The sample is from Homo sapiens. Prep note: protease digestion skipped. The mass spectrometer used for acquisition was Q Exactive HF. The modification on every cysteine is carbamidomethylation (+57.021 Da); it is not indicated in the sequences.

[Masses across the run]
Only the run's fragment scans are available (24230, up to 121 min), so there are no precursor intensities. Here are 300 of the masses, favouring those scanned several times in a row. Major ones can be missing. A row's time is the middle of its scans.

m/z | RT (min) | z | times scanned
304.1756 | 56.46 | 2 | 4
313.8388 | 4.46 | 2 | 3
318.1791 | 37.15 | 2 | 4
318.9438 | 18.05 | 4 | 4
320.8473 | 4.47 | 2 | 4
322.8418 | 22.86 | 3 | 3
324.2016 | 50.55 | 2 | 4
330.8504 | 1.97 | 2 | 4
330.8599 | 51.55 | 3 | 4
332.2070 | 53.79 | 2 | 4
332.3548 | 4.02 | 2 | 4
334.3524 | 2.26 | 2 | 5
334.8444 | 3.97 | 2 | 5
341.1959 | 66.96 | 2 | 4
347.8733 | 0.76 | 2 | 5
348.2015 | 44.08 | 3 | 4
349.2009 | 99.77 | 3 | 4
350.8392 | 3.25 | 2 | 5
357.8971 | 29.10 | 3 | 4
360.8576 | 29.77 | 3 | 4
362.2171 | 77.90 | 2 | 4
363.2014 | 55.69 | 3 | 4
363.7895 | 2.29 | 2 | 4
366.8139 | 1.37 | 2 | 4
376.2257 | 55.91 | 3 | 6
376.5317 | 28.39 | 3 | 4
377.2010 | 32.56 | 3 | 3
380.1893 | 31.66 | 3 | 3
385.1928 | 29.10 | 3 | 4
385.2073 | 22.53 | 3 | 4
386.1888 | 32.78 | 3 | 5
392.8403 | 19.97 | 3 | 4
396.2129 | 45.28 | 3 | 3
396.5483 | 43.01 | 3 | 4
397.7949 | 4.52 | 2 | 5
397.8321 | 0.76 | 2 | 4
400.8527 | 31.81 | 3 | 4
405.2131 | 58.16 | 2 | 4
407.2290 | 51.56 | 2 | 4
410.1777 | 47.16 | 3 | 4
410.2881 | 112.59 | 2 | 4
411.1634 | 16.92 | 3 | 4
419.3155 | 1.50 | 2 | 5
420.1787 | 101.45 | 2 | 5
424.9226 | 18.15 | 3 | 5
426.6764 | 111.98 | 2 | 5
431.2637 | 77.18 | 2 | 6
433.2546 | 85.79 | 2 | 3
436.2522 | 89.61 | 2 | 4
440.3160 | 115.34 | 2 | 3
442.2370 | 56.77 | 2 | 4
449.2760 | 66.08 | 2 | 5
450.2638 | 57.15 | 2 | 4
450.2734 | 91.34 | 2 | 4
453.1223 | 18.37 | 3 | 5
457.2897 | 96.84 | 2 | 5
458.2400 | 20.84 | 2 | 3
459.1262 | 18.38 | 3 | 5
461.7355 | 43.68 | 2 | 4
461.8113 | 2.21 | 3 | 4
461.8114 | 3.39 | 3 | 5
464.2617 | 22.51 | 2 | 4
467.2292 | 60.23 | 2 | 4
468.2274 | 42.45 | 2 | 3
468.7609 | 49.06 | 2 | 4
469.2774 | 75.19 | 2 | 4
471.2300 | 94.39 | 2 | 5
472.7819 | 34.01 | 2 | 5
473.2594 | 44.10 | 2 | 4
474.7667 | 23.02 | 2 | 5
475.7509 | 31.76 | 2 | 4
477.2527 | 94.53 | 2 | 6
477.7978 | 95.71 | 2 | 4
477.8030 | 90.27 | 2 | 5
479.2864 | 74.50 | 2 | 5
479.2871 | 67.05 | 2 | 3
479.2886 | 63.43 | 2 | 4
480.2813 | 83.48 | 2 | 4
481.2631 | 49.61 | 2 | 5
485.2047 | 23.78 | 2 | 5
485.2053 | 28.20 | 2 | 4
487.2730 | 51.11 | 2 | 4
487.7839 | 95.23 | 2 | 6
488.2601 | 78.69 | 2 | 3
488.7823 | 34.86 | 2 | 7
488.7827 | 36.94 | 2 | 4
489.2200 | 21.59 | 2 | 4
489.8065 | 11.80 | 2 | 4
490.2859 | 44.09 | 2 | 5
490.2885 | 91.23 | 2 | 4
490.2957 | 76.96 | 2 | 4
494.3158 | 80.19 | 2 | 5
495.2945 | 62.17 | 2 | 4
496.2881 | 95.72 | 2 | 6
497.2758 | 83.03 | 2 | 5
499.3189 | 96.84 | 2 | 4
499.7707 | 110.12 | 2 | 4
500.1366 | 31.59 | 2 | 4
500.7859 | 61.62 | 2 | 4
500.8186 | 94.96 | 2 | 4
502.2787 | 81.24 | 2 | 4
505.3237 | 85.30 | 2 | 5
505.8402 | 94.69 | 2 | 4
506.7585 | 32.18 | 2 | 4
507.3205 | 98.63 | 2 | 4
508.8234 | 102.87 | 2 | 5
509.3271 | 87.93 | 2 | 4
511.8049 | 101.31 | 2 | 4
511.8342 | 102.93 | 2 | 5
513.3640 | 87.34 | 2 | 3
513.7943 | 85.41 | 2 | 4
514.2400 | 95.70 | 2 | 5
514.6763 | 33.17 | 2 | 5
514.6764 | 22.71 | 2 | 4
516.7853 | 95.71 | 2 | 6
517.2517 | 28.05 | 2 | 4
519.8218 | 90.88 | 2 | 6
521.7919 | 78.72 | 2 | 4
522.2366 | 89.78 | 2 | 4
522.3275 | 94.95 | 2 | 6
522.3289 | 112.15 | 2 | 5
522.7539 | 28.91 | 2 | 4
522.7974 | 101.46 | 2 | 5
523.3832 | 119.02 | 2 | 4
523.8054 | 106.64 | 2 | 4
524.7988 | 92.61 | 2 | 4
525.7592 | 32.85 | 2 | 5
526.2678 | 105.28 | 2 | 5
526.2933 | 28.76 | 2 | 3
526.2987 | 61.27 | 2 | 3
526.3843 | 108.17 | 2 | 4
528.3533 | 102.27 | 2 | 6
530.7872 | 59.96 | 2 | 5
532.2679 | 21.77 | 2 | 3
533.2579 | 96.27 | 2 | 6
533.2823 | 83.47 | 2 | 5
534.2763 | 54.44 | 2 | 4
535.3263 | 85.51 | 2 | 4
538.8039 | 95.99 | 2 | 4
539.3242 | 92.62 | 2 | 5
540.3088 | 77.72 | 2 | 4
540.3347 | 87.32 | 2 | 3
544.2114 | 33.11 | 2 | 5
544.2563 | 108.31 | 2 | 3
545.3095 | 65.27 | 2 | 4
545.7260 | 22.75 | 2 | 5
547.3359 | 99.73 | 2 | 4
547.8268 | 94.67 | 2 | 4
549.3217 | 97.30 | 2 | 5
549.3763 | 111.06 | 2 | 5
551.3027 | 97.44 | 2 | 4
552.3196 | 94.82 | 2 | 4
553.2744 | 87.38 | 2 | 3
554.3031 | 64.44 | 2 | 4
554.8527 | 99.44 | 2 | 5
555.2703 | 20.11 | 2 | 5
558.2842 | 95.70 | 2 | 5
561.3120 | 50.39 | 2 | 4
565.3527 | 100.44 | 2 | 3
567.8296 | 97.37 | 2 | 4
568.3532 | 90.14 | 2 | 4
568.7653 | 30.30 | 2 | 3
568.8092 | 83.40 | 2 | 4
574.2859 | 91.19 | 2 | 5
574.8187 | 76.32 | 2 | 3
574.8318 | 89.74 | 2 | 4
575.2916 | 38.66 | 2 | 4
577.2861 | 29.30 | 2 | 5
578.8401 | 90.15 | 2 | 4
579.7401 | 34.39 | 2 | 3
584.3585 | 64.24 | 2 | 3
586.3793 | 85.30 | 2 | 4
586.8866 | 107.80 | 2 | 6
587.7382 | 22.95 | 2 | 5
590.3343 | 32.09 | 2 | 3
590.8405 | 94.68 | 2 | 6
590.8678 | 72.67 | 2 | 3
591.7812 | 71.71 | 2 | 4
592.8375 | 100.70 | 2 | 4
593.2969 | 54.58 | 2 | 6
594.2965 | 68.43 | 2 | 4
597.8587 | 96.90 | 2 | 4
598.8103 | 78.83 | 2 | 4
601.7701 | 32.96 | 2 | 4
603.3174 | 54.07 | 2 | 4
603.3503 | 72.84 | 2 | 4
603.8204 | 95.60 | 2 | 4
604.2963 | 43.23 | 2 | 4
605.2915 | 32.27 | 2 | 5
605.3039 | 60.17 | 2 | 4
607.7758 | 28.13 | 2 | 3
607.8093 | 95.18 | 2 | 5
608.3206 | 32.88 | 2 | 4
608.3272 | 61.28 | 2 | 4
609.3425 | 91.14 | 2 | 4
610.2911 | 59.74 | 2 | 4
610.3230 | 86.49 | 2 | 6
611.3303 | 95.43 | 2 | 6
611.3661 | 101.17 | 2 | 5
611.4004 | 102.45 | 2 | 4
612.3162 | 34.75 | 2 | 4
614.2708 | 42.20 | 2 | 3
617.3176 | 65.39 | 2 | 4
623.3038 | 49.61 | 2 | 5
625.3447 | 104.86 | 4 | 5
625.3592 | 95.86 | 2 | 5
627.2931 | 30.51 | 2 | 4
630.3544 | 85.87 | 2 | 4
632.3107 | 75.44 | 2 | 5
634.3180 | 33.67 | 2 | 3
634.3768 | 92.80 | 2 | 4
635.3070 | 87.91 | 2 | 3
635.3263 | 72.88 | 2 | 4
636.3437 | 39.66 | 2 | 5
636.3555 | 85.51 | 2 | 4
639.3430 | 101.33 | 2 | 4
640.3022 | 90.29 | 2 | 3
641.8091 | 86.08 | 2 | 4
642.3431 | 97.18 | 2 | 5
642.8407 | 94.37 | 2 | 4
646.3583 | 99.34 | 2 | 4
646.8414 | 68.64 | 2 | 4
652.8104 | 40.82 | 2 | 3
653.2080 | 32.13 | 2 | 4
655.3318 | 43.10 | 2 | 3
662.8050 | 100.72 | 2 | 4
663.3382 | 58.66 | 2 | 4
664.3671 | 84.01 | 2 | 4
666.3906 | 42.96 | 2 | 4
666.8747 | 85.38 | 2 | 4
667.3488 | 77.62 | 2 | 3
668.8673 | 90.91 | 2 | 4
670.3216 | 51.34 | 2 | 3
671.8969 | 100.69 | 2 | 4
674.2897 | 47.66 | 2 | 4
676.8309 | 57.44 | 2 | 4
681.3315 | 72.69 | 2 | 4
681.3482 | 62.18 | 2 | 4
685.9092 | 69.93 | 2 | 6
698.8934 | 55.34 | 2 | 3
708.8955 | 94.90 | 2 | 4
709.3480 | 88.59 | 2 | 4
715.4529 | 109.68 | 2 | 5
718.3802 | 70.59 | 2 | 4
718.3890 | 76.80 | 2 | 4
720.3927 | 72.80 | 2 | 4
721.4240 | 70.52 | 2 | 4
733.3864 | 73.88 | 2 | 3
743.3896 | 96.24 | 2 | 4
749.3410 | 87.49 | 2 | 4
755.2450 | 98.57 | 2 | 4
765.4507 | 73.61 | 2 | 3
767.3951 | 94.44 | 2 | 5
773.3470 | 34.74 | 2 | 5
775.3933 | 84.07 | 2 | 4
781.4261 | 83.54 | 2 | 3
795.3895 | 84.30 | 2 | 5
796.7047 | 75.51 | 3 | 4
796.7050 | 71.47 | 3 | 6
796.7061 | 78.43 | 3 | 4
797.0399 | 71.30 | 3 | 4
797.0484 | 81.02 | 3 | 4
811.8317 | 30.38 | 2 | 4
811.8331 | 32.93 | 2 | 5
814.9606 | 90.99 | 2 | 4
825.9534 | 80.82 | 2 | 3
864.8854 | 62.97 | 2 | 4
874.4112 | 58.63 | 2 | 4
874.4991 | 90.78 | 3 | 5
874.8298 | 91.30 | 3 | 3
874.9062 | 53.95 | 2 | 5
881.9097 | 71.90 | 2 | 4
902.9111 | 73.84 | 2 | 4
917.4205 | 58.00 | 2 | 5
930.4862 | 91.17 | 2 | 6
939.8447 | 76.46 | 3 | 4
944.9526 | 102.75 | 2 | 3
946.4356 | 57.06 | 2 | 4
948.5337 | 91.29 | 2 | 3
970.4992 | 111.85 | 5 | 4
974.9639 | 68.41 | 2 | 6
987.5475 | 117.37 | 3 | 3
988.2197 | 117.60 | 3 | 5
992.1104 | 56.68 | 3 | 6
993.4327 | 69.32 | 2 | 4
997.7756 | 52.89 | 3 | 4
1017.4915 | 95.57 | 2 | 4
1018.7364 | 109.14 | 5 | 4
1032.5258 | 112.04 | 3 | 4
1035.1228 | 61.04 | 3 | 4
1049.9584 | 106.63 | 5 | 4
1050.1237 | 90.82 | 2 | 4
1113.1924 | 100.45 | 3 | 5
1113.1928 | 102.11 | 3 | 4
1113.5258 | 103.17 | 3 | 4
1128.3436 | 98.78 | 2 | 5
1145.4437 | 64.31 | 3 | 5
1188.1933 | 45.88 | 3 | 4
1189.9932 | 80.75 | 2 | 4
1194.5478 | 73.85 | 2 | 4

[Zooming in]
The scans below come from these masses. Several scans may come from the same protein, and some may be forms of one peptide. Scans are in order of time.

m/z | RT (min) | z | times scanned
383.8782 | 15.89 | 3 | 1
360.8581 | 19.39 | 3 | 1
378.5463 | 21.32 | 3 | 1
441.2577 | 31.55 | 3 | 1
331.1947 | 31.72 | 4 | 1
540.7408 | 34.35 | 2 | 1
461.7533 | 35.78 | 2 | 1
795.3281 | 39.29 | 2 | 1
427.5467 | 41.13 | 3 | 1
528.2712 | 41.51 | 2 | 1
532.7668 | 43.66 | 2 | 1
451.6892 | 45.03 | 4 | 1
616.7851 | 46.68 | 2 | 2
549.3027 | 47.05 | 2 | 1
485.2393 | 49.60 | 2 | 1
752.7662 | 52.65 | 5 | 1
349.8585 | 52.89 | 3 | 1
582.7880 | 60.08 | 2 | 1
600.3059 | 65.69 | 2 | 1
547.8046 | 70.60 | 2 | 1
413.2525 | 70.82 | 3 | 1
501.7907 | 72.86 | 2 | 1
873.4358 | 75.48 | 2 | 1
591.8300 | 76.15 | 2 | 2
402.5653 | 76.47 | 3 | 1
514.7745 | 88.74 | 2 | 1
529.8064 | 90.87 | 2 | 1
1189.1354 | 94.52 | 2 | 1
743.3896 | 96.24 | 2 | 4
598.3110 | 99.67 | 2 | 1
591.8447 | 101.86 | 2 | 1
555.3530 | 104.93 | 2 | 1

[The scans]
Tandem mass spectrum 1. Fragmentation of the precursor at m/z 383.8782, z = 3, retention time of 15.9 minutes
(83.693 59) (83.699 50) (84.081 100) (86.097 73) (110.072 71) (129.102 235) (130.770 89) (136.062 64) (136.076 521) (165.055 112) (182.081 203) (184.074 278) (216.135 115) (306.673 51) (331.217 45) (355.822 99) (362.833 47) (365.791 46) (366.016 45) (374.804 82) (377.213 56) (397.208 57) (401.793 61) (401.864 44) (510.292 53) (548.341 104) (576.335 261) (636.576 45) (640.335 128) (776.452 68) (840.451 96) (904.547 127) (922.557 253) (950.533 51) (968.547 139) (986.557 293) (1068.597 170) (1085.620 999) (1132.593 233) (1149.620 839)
Sequence: RKM(ox)AHISKY
Certainty: 98%
Other contenders: none
Fragment assignments:
mz,ion
84.08,immonium K-NH3
86.10,immonium L/I
110.07,immonium H
136.08,immonium Y
182.08,y1
377.21,b6^2
397.21,y3
510.29,y4
576.34,b5-CH4SO
640.34,b5
776.45,b7-CH4SO
840.45,b7
904.55,b8-CH4SO
950.53,b8-H2O
968.55,b8
1149.62,precursor

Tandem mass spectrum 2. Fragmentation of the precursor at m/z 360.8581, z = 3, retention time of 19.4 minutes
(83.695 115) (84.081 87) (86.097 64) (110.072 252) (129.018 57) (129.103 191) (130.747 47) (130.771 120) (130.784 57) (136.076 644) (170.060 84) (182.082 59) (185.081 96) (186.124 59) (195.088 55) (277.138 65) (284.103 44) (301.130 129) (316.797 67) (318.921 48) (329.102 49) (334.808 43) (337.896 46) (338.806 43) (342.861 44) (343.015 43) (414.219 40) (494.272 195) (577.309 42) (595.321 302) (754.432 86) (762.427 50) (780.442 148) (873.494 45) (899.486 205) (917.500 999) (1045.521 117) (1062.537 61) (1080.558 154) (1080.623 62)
Sequence: YHGKTGRVY
Certainty: 99%
Other contenders: none
Fragment assignments:
mz,ion
84.08,immonium K-NH3
110.07,immonium H
136.08,immonium Y
182.08,y1
186.12,internal GK
195.09,internal HG
301.13,b2
494.27,y4
577.31,y5-H2O
595.32,y5
762.43,y7-H2O
780.44,y7
899.49,b8
917.50,y8
1080.56,precursor

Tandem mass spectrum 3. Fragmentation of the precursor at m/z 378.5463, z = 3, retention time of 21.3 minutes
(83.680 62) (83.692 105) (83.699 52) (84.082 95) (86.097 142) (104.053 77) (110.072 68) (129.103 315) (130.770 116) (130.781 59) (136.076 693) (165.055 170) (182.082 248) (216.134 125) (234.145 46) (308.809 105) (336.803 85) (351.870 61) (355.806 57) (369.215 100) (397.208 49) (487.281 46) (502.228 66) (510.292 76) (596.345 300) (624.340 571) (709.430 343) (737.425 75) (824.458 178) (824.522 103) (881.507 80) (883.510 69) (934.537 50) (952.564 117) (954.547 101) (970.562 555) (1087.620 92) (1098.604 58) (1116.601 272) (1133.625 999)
Relative to scan 1, this peptide measures about 16.00 Da lighter. Recurring here: scan 1's y1, y3 and y4. Moved by the same mass, divided by the ion's charge: scan 1's b5 to 624.34, b6^2 to 369.22, b7 to 824.46.
Sequence: RKMAHISKY
Certainty: 99%
Other contenders: none
Fragment assignments:
mz,ion
84.08,immonium K-NH3
86.10,immonium L/I
104.05,immonium M
110.07,immonium H
136.08,immonium Y
182.08,y1
369.22,b6^2
397.21,y3
487.28,b4
510.29,y4
596.35,a5
624.34,b5
709.43,a6
737.43,b6
824.46,b7
934.54,b8-H2O
1133.63,precursor

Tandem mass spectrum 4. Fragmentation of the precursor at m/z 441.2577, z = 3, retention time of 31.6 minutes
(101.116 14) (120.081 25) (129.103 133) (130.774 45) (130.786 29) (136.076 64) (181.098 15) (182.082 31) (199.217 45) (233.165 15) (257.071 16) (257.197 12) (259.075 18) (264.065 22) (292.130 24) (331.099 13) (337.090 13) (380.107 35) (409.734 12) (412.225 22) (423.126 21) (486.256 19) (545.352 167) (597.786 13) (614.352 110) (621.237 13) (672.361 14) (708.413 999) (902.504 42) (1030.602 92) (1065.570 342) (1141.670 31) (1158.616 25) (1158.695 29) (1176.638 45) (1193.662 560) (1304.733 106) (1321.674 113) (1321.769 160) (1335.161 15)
Sequence: KKLEDIRTRY
Certainty: 99%
Other contenders: none
Fragment assignments:
mz,ion
129.10,b2^2
136.08,immonium Y
182.08,y1
257.20,b2
412.23,y6^2
486.26,internal KLED
614.35,b5
708.41,y5
1065.57,y8
1176.64,y9-NH3
1193.66,y9

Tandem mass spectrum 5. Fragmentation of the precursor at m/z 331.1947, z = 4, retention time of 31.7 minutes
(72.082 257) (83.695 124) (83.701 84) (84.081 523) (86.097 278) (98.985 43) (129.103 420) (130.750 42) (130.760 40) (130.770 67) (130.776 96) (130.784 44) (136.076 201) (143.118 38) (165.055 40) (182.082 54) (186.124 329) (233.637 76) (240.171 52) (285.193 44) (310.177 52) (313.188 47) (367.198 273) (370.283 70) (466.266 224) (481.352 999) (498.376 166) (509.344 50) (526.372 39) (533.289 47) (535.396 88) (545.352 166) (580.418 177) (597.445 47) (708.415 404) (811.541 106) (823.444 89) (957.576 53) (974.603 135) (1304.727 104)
The same neutral mass as scan 4, in a different charge state and at about the same time. Recurring here: that scan's b2^2, y1 and y5.
Sequence: KKLEDIRTRY
Certainty: 99%
Other contenders: none
Fragment assignments:
mz,ion
84.08,immonium K-NH3
86.10,immonium L/I
129.10,b2^2
136.08,immonium Y
182.08,y1
240.17,b2-NH3
370.28,b3
533.29,y8^2
708.42,y5
823.44,y6

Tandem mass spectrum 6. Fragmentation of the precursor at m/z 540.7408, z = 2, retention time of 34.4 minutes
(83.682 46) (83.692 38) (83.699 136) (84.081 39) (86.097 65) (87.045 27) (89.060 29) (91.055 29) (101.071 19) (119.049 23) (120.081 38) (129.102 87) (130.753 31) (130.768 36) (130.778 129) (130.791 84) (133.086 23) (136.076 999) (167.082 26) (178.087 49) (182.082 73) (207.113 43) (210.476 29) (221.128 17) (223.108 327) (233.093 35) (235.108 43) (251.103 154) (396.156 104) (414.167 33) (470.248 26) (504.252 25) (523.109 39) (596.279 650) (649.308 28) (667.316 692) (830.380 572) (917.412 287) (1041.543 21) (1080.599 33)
Sequence: YSYAGGRGSY
Certainty: 99%
Other contenders: none
Fragment assignments:
mz,ion
136.08,immonium Y
182.08,y1
207.11,internal YA-CO
223.11,a2
233.09,b2-H2O
235.11,internal YA
251.10,b2
396.16,b3-H2O
414.17,b3
596.28,y6
649.31,y7-H2O
667.32,y7
830.38,y8
917.41,y9

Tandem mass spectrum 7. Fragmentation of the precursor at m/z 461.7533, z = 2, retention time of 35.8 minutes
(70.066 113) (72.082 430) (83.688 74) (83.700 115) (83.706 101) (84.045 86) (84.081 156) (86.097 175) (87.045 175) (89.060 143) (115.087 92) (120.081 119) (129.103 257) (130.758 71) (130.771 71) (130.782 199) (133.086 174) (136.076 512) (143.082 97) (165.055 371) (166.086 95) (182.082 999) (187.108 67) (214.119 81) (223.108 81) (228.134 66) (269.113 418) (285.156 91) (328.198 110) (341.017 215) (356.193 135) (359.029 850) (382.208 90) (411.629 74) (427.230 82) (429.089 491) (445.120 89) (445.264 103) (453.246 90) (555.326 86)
Sequence: AKQVGAVSY
Certainty: 80%
Other contenders: none
Fragment assignments:
mz,ion
72.08,immonium V
84.05,immonium Q-NH3
84.08,immonium K-NH3
136.08,immonium Y
182.08,y1
228.13,internal VGA
269.11,y2
285.16,internal QVG
328.20,b3
356.19,internal QVGA
453.25,precursor-NH3^2
555.33,b6

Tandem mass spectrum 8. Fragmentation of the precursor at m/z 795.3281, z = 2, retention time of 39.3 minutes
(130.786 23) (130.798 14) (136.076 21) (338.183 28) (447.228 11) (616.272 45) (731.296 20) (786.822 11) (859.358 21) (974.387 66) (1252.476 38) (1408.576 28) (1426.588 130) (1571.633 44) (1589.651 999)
Sequence: YSSSRYDDYDRY
Certainty: 90%
Other contenders: none
Fragment assignments:
mz,ion
136.08,immonium Y
338.18,y2
616.27,y4
731.30,y5
786.82,precursor-NH3^2
859.36,b7
974.39,b8
1252.48,b10
1408.58,b11
1426.59,y11
1589.65,precursor

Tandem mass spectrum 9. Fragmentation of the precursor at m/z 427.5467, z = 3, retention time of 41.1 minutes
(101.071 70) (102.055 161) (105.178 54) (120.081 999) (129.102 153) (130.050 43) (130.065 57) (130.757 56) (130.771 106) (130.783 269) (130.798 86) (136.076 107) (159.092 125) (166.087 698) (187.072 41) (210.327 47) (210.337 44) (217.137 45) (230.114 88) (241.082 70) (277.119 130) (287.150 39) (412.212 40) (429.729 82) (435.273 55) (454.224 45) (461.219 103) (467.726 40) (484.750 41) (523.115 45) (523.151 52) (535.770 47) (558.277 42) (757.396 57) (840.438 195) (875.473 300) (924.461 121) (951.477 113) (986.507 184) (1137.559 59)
Sequence: KKWQGETQEF
Certainty: 99%
Other contenders: none
Fragment assignments:
mz,ion
101.07,immonium Q
102.06,immonium E
120.08,immonium F
129.10,b2^2
159.09,immonium W
166.09,y1
187.07,internal GE
230.11,internal TQ
277.12,y2-H2O
429.73,b7^2
484.75,b8-H2O^2
558.28,b9^2
757.40,b6
840.44,b7-H2O
986.51,b8

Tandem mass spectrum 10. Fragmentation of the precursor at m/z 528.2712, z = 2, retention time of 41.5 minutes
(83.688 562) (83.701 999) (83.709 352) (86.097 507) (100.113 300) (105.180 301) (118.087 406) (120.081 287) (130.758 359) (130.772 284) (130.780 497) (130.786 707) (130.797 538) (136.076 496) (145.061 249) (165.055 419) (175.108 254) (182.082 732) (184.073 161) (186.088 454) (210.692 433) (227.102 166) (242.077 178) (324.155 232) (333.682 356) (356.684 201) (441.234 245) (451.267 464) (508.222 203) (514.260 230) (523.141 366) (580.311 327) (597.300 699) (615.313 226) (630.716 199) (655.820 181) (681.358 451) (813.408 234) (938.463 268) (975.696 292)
Sequence: ELDRTPPEV
Certainty: 90%
Other contenders: none
Fragment assignments:
mz,ion
86.10,immonium L/I
118.09,y1
324.16,internal PPE
356.68,b6^2
441.23,y4
514.26,b4
597.30,b5-H2O
615.31,b5
681.36,y6-NH3
813.41,y7
938.46,b8

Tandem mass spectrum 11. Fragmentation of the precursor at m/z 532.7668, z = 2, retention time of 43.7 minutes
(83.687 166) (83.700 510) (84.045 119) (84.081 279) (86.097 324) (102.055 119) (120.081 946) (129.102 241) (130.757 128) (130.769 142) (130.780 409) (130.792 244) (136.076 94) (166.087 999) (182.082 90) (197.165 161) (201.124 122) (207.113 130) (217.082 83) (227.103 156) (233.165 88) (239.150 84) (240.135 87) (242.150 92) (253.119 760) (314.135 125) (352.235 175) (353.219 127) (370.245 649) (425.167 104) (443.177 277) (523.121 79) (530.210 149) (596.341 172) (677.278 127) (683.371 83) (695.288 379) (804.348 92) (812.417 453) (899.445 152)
Sequence: KQLPESESF
Certainty: 99%
Other contenders: none
Fragment assignments:
mz,ion
84.05,immonium E-H2O
84.08,immonium K-NH3
86.10,immonium L/I
102.06,immonium E
120.08,immonium F
166.09,y1
217.08,internal ES
227.10,internal PE
239.15,b2-H2O
240.14,b2-NH3
242.15,internal QL
253.12,y2
314.14,internal PES
352.24,b3-H2O
353.22,b3-NH3
370.25,b3
443.18,internal PESE
530.21,internal PESES
596.34,b5
677.28,y6-H2O
683.37,b6
695.29,y6
812.42,b7
899.45,b8

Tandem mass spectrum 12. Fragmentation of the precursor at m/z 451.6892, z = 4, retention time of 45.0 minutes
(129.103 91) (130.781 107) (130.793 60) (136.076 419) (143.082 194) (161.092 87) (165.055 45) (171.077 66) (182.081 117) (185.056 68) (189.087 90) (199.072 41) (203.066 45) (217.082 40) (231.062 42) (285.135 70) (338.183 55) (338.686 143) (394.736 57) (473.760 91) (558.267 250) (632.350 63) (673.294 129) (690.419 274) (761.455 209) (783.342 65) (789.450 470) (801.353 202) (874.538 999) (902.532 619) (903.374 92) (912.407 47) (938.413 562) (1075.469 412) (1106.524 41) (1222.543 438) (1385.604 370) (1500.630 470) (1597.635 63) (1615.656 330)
Sequence: STDDYFHHQDGYRY
Certainty: 99%
Other contenders: none
Fragment assignments:
mz,ion
136.08,immonium Y
161.09,a2
171.08,b2-H2O
182.08,y1
189.09,b2
199.07,internal TD-H2O
203.07,internal DD-CO
217.08,internal TD
231.06,internal DD
285.14,internal FH
338.18,y2
558.27,y4
673.29,y5
783.34,y6-H2O
801.35,y6
938.41,y7
1075.47,y8
1222.54,y9
1385.60,y10
1500.63,y11
1597.64,y12-H2O
1615.66,y12

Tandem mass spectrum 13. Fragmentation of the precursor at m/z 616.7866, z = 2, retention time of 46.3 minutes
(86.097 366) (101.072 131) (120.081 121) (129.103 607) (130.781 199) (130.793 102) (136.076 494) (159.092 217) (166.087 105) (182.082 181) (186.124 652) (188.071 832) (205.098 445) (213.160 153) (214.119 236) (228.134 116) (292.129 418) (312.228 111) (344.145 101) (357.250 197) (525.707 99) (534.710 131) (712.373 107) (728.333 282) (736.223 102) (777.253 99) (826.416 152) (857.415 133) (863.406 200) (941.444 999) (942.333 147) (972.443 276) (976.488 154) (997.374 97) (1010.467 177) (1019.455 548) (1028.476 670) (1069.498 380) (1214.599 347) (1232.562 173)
Sequence: NVIRNDNDSW
Certainty: 99%
Other contenders: none
Fragment assignments:
mz,ion
86.10,immonium L/I
159.09,immonium W
186.12,a2
205.10,y1
213.16,internal VI
214.12,b2
292.13,y2
712.37,b6
826.42,b7
941.44,b8
1010.47,b9-H2O
1019.46,y8
1028.48,b9
1232.56,precursor

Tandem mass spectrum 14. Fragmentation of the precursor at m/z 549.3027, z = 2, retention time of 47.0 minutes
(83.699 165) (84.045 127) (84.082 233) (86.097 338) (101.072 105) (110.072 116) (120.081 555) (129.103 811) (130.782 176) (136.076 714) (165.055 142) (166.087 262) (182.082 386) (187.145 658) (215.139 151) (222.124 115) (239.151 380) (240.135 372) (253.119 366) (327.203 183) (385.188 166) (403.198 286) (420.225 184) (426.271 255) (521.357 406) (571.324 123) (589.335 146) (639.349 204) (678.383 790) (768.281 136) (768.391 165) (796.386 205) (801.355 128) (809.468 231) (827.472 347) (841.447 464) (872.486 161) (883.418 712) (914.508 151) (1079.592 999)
Sequence: QKYPTKVSF
Certainty: 99%
Other contenders: none
Fragment assignments:
mz,ion
84.05,immonium Q-NH3
84.08,immonium K-NH3
101.07,a1
120.08,immonium F
136.08,immonium Y
166.09,y1
239.15,b2-H2O
240.14,b2-NH3
253.12,y2
327.20,internal PTK
403.20,b3-NH3
420.23,b3
426.27,internal PTKV
678.38,y6
827.47,b7-H2O
841.45,y7
914.51,b8-H2O

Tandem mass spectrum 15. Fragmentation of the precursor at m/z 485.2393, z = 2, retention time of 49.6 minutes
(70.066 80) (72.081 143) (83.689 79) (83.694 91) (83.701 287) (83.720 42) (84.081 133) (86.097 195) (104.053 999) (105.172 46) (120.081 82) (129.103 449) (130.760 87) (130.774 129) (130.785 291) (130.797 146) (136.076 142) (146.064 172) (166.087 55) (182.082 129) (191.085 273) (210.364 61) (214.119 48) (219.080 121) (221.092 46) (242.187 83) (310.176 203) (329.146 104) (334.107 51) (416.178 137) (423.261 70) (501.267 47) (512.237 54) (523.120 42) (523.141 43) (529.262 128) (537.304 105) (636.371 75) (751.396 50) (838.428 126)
Sequence: MSDVNLKY
Certainty: 99%
Other contenders: none
Fragment assignments:
mz,ion
72.08,immonium V
84.08,immonium K-NH3
86.10,immonium L/I
104.05,immonium M
136.08,immonium Y
182.08,y1
191.09,a2
214.12,internal VN
219.08,b2
242.19,internal LK
310.18,y2
329.15,internal DVN
334.11,b3
416.18,internal SDVN
423.26,y3
537.30,y4
636.37,y5
751.40,y6
838.43,y7

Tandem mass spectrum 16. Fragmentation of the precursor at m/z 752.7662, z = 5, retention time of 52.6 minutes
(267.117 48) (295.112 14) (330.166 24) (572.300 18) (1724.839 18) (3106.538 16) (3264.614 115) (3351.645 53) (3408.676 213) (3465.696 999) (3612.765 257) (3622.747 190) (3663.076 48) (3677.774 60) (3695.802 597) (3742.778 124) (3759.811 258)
Sequence: unknown

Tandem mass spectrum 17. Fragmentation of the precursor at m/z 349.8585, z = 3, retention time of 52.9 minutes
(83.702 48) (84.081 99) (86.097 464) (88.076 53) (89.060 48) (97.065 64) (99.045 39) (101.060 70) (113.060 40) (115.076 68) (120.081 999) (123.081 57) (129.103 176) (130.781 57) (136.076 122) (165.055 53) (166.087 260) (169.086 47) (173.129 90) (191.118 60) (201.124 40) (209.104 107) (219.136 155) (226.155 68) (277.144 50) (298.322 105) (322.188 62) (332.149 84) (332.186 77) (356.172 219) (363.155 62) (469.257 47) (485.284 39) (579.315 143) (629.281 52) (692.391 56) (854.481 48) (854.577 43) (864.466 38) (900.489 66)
Sequence: FAHLPKSTF
Certainty: 99%
Other contenders: none
Fragment assignments:
mz,ion
84.08,immonium K-NH3
86.10,immonium L/I
120.08,immonium F
166.09,y1
191.12,a2
209.10,internal AH
226.16,internal PK
322.19,internal AHL
356.17,b3
469.26,b4
579.32,y5
864.47,b8-H2O
900.49,y8

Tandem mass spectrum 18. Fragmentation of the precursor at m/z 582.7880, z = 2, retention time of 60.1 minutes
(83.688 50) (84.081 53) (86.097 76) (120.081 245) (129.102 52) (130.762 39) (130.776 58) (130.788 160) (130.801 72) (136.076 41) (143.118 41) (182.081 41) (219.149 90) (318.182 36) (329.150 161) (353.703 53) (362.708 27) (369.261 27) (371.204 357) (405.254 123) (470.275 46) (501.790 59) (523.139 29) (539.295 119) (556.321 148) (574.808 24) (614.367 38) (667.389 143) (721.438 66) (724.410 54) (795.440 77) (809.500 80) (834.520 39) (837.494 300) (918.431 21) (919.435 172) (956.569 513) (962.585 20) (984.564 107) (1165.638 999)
Sequence: no reliable match
Some peaks fit a peptide that may have been co-isolated: RVDPAKGLFY (2+), giving y1 182.08, y2 329.15, b3 371.20, b5 539.30, b6 667.39, b7 724.41, y7 795.44, b8 837.49, b9 984.56

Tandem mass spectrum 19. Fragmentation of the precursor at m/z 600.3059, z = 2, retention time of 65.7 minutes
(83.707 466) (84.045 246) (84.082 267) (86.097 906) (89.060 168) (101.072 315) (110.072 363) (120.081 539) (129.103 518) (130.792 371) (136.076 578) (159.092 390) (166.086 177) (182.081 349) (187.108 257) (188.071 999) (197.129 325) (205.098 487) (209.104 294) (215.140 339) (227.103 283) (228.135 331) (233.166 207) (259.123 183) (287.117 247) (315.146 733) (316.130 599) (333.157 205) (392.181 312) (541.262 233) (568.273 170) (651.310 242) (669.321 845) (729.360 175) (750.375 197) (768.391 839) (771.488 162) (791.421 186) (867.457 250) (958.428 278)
Sequence: TPEAAAQVVQW
Certainty: 99%
Other contenders: none
Fragment assignments:
mz,ion
84.05,immonium E-H2O
101.07,immonium Q
159.09,immonium W
205.10,y1
315.15,y2-H2O
316.13,y2-NH3
333.16,y2
541.26,b6
568.27,internal PEAAAQ
651.31,b7-H2O
669.32,b7
750.38,b8-H2O
768.39,b8
867.46,b9

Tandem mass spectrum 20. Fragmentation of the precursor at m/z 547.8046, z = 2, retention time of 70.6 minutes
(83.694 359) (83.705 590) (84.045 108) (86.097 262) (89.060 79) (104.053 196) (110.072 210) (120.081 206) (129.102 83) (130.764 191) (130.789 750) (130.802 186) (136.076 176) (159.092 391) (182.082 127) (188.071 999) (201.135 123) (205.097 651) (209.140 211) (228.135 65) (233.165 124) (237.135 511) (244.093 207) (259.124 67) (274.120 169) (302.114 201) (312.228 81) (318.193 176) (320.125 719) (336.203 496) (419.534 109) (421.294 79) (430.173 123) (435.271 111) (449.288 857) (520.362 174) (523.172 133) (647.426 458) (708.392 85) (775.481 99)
Sequence: HVVIVVQDW
Certainty: 99%
Other contenders: none
Fragment assignments:
mz,ion
84.05,immonium Q-NH3
86.10,immonium L/I
110.07,immonium H
159.09,immonium W
205.10,y1
209.14,a2
228.14,internal VQ
237.14,b2
244.09,internal QD
302.11,y2-H2O
312.23,internal VVI
318.19,b3-H2O
320.13,y2
336.20,b3
421.29,a4
430.17,y3-H2O
449.29,b4
647.43,b6
775.48,b7

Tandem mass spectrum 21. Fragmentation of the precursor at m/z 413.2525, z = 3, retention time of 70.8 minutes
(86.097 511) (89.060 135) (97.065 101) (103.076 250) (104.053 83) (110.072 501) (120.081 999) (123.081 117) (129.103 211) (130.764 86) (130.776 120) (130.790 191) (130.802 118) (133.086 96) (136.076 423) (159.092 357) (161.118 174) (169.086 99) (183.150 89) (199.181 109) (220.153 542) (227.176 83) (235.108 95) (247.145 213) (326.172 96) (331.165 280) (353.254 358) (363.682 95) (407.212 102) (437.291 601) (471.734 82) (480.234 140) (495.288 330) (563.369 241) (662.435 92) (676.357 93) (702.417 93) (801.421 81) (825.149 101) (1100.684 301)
Sequence: HPLDLVKIRF
Certainty: 90%
Other contenders: none
Fragment assignments:
mz,ion
86.10,immonium L/I
110.07,immonium H
120.08,immonium F
326.17,internal PLD
563.37,y4
662.44,y5
1100.68,y9

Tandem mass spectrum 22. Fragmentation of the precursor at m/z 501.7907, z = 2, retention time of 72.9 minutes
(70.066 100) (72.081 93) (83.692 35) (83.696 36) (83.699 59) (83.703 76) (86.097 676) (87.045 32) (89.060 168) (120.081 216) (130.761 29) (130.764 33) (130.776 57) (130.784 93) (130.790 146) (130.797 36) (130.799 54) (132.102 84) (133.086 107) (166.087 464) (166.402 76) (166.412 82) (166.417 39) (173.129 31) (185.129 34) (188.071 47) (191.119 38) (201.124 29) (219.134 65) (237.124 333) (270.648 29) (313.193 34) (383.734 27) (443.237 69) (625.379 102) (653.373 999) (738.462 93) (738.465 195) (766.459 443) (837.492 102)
Sequence: RQGTPLIAF
Certainty: 90%
Other contenders: none
Fragment assignments:
mz,ion
70.07,immonium P
86.10,immonium L/I
120.08,immonium F
166.09,y1
185.13,internal IA
237.12,y2
270.65,b5^2
383.73,b7^2
443.24,b4
625.38,a6
653.37,b6
738.46,a7
766.46,b7
837.49,b8

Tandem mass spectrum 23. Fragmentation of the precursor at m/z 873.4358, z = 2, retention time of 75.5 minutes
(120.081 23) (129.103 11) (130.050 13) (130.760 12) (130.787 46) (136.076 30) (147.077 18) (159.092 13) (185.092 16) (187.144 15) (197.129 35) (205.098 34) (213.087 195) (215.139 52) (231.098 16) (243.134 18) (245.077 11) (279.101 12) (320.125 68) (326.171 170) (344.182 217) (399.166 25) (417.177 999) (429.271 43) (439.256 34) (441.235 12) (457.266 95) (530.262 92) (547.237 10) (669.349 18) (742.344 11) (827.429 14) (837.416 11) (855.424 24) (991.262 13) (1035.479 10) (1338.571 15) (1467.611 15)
Sequence: FGDPLSPLQSMAAQRQ
Certainty: 85%
Other contenders: none
Fragment assignments:
mz,ion
120.08,immonium F
130.05,y1-NH3
147.08,y1
185.09,internal SP
205.10,b2
213.09,internal DP
320.13,b3
326.17,internal DPL
399.17,b4-H2O
417.18,b4
530.26,b5
827.43,b8

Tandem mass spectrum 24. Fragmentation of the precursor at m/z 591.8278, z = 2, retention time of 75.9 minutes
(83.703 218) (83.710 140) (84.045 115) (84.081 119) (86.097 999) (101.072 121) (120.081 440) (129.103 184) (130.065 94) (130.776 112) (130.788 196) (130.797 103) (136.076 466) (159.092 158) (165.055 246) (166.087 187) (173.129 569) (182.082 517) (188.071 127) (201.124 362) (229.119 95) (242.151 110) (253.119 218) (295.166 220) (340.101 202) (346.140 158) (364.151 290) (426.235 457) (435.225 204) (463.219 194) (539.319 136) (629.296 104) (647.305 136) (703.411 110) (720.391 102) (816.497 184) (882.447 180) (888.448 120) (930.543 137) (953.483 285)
Sequence: KKIADFLNSF
Certainty: 90%
Other contenders: none
Fragment assignments:
mz,ion
84.08,immonium K-NH3
86.10,immonium L/I
120.08,immonium F
166.09,y1
253.12,y2
463.22,y4-NH3
539.32,b5-NH3
703.41,b6
816.50,b7
930.54,b8
Probable second peptide in the scan: FTDVPSIQIY (2+), giving y1 182.08, y2 295.17, b3 364.15, b6 647.31, y6 720.39, b8 888.45

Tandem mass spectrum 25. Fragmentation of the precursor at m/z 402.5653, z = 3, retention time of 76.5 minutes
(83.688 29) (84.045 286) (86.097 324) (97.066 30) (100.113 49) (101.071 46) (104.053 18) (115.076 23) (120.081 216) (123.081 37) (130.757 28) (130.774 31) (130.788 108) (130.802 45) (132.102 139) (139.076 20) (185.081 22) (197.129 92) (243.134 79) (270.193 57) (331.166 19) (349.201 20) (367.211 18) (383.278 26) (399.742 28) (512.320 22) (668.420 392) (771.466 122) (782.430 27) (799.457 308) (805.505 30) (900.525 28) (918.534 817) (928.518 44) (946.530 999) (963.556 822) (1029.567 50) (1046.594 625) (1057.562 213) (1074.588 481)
Sequence: RLLERMFQL
Certainty: 99%
Other contenders: none
Fragment assignments:
mz,ion
84.05,immonium E-H2O
86.10,immonium L/I
101.07,immonium Q
104.05,immonium M
120.08,immonium F
132.10,y1
243.13,y2-NH3
270.19,b2
383.28,b3
512.32,b4
668.42,b5
771.47,a6
782.43,b6-NH3
799.46,b6
918.53,a7
928.52,b7-H2O
946.53,b7
1046.59,a8
1057.56,b8-NH3
1074.59,b8

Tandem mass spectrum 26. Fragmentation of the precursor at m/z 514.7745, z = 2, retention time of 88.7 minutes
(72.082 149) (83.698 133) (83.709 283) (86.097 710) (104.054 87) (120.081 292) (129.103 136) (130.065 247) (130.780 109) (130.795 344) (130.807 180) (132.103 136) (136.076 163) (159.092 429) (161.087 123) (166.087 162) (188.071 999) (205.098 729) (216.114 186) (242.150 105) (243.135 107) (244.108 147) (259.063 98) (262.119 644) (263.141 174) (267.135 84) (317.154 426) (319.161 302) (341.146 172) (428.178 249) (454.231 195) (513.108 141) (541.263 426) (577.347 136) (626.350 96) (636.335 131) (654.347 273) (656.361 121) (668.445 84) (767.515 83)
Sequence: SPNELILGW
Certainty: 99%
Other contenders: none
Fragment assignments:
mz,ion
86.10,immonium L/I
159.09,immonium W
205.10,y1
244.11,y2-H2O
262.12,y2
341.15,internal PNE
428.18,b4
454.23,internal PNEL
541.26,b5
626.35,a6
636.34,b6-H2O
654.35,b6

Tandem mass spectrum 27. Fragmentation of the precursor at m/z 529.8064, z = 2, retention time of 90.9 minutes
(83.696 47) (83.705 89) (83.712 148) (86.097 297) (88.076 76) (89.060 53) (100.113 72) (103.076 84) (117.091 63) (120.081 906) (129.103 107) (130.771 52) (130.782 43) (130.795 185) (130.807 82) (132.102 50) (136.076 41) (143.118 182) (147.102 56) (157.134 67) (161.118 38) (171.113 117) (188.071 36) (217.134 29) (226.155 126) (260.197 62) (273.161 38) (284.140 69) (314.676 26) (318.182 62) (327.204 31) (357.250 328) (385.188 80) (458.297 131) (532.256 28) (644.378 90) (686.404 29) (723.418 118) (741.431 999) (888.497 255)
Sequence: GLFPWTPKL
Certainty: 99%
Other contenders: none
Fragment assignments:
mz,ion
86.10,immonium L/I
120.08,immonium F
132.10,y1
143.12,a2
171.11,b2
226.16,internal PK
260.20,y2
284.14,internal PW
318.18,b3
327.20,internal TPK
357.25,y3
385.19,internal PWT
458.30,y4
532.26,internal FPWT
644.38,y5
723.42,y6-H2O
741.43,y6
888.50,y7

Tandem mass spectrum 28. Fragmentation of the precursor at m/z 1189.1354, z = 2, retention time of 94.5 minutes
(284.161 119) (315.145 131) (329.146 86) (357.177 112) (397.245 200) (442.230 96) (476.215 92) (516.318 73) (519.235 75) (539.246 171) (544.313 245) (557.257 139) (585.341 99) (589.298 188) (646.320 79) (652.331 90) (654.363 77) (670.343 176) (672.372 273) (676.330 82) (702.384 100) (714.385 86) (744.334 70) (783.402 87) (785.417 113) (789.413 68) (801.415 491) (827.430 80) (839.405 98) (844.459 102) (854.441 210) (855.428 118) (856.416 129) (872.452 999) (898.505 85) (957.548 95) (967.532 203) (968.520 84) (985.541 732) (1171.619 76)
Sequence: unassigned

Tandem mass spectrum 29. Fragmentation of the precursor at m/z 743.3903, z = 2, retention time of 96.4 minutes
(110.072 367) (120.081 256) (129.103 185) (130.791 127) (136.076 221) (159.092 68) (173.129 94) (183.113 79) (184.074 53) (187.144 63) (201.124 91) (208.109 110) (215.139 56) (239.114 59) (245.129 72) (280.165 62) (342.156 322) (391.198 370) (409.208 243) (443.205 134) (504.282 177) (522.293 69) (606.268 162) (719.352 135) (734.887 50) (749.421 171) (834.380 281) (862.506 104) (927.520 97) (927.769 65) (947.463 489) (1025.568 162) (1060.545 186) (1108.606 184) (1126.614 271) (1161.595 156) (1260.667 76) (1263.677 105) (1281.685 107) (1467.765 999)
Sequence: QPVTLLDIYTHW
Certainty: 99%
Other contenders: none
Fragment assignments:
mz,ion
110.07,immonium H
136.08,immonium Y
159.09,immonium W
173.13,internal VT-CO
183.11,internal VT-H2O
187.14,internal TL-CO
201.12,internal VT
208.11,b2-H2O
215.14,internal TL
239.11,internal TH
342.16,y2
409.21,b4-NH3
443.21,y3
522.29,b5-NH3
606.27,y4
719.35,y5
749.42,b7-H2O
834.38,y6
862.51,b8-H2O
947.46,y7
1025.57,b9-H2O
1060.55,y8
1126.61,b10-H2O
1161.60,y9
1260.67,y10
1263.68,b11-H2O
1281.69,b11

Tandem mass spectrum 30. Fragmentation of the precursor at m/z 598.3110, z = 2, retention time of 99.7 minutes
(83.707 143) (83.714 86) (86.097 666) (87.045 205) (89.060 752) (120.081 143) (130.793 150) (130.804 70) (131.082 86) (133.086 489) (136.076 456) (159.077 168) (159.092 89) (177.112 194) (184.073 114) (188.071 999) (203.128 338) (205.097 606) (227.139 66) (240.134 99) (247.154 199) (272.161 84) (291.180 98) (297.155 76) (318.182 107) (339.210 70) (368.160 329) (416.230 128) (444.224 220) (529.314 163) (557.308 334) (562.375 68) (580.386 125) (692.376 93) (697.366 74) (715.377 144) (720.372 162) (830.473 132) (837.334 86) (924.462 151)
Sequence: SALPAAGFLYW
Certainty: 99%
Other contenders: none
Fragment assignments:
mz,ion
86.10,immonium L/I
120.08,immonium F
131.08,a2
136.08,immonium Y
159.08,b2
159.09,immonium W
205.10,y1
240.13,internal PAA
272.16,b3
297.16,internal PAAG
318.18,internal GFL
368.16,y2
444.22,internal PAAGF
557.31,internal PAAGFL
697.37,b8-H2O
715.38,b8
924.46,y8

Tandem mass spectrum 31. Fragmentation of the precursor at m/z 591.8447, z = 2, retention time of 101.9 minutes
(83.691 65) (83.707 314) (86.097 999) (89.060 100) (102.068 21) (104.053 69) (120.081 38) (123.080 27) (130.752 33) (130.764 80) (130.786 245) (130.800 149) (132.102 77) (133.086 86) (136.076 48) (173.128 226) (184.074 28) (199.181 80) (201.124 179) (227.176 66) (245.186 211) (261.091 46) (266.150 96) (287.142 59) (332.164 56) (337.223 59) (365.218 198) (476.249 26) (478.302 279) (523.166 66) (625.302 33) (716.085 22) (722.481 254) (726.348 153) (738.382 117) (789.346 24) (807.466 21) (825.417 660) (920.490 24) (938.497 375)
Sequence: SLMEPPAVLLL
Certainty: 99%
Other contenders: none
Fragment assignments:
mz,ion
86.10,immonium L/I
104.05,immonium M
132.10,y1
173.13,a2
201.12,b2
227.18,y2-H2O
245.19,y2
261.09,internal ME
266.15,internal PPA
332.16,b3
365.22,internal PPAV
478.30,internal PPAVL
722.48,y7
726.35,b7
825.42,b8
920.49,b9-H2O
938.50,b9

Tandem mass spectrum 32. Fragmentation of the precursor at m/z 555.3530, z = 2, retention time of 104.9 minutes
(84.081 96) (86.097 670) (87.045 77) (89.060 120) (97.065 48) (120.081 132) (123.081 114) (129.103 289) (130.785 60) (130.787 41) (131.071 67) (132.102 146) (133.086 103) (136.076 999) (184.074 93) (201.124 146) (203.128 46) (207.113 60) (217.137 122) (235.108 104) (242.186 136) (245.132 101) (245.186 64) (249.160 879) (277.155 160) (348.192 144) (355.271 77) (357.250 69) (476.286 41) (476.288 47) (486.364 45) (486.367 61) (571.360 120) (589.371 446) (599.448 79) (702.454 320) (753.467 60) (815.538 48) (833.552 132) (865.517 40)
Sequence: YLSFIKILL
Certainty: 99%
Other contenders: none
Fragment assignments:
mz,ion
84.08,immonium K-NH3
86.10,immonium L/I
120.08,immonium F
132.10,y1
136.08,immonium Y
201.12,internal LS
207.11,internal SF-CO
235.11,internal SF
242.19,internal IK
245.19,y2
249.16,a2
277.16,b2
348.19,internal LSF
355.27,internal IKI
476.29,internal SFIK
486.36,y4
599.45,y5
815.54,y7-H2O
833.55,y7
865.52,b7

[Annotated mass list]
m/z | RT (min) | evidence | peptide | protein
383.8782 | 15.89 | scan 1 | RKM(ox)AHISKY | MSH6
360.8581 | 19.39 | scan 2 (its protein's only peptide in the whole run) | YHGKTGRVY | RPL21 (rests on one peptide)
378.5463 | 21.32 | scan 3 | RKMAHISKY | MSH6
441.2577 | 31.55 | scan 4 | KKLEDIRTRY | SF3B3
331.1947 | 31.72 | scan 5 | KKLEDIRTRY | SF3B3
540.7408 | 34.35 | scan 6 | YSYAGGRGSY | HNRNPK
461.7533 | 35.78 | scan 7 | AKQVGAVSY (uncertain) | RND2, if the peptide is right
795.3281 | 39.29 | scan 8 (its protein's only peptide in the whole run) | YSSSRYDDYDRY | SRSF10 (rests on one peptide)
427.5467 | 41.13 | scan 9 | KKWQGETQEF | RND2
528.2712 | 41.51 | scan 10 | ELDRTPPEV | SF3B3
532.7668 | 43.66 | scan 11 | KQLPESESF | PATJ
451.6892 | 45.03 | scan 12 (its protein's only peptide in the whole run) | STDDYFHHQDGYRY | N4BP2L2 (rests on one peptide)
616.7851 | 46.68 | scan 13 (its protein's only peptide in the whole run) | NVIRNDNDSW | HNRNPLL (rests on one peptide)
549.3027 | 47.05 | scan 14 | QKYPTKVSF | PATJ
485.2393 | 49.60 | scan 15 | MSDVNLKY | MACF1
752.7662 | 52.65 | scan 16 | unknown | -
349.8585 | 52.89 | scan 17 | FAHLPKSTF | EEF1G
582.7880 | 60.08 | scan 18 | unknown | -
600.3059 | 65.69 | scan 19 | TPEAAAQVVQW | EEF1G
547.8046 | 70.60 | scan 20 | HVVIVVQDW | SMG9
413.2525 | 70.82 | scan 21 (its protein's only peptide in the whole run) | HPLDLVKIRF | SLC25A32 (rests on one peptide)
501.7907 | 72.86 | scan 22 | RQGTPLIAF | TSR1
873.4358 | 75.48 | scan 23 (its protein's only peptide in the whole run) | FGDPLSPLQSMAAQRQ | PUF60 (rests on one peptide)
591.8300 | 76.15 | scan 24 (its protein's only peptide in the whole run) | KKIADFLNSF | BRK1 (rests on one peptide)
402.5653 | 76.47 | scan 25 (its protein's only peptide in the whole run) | RLLERMFQL | GPC6 (rests on one peptide)
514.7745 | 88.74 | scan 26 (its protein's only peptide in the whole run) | SPNELILGW | EIF3F (rests on one peptide)
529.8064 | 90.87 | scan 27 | GLFPWTPKL | PATJ
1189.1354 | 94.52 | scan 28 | unknown | -
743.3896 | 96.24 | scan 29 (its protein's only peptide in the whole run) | QPVTLLDIYTHW | TCOF1 (rests on one peptide)
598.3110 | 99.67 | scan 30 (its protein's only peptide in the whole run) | SALPAAGFLYW | HSD17B12 (rests on one peptide)
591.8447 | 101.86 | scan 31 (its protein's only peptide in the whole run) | SLMEPPAVLLL | CCNA1 (rests on one peptide)
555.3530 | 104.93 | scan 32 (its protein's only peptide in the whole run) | YLSFIKILL | ERVK-7 (or a close relative) (rests on one peptide)

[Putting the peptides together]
- Scans 4, 5 and 10: 2 peptides of Splicing factor 3B subunit 3 (SF3B3, Q15393). These scans cover residues 1196-1204 and 1206-1215 of its 1217 residues.
- Scans 11, 14 and 27: 3 peptides of InaD-like protein (PATJ, Q8NI35). These scans cover residues 106-114, 1365-1373 and 1383-1391 of its 1801 residues.
- Scans 17 and 19: 2 peptides of Elongation factor 1-gamma (EEF1G, P26641). These scans cover residues 88-98 and 280-288 of its 437 residues.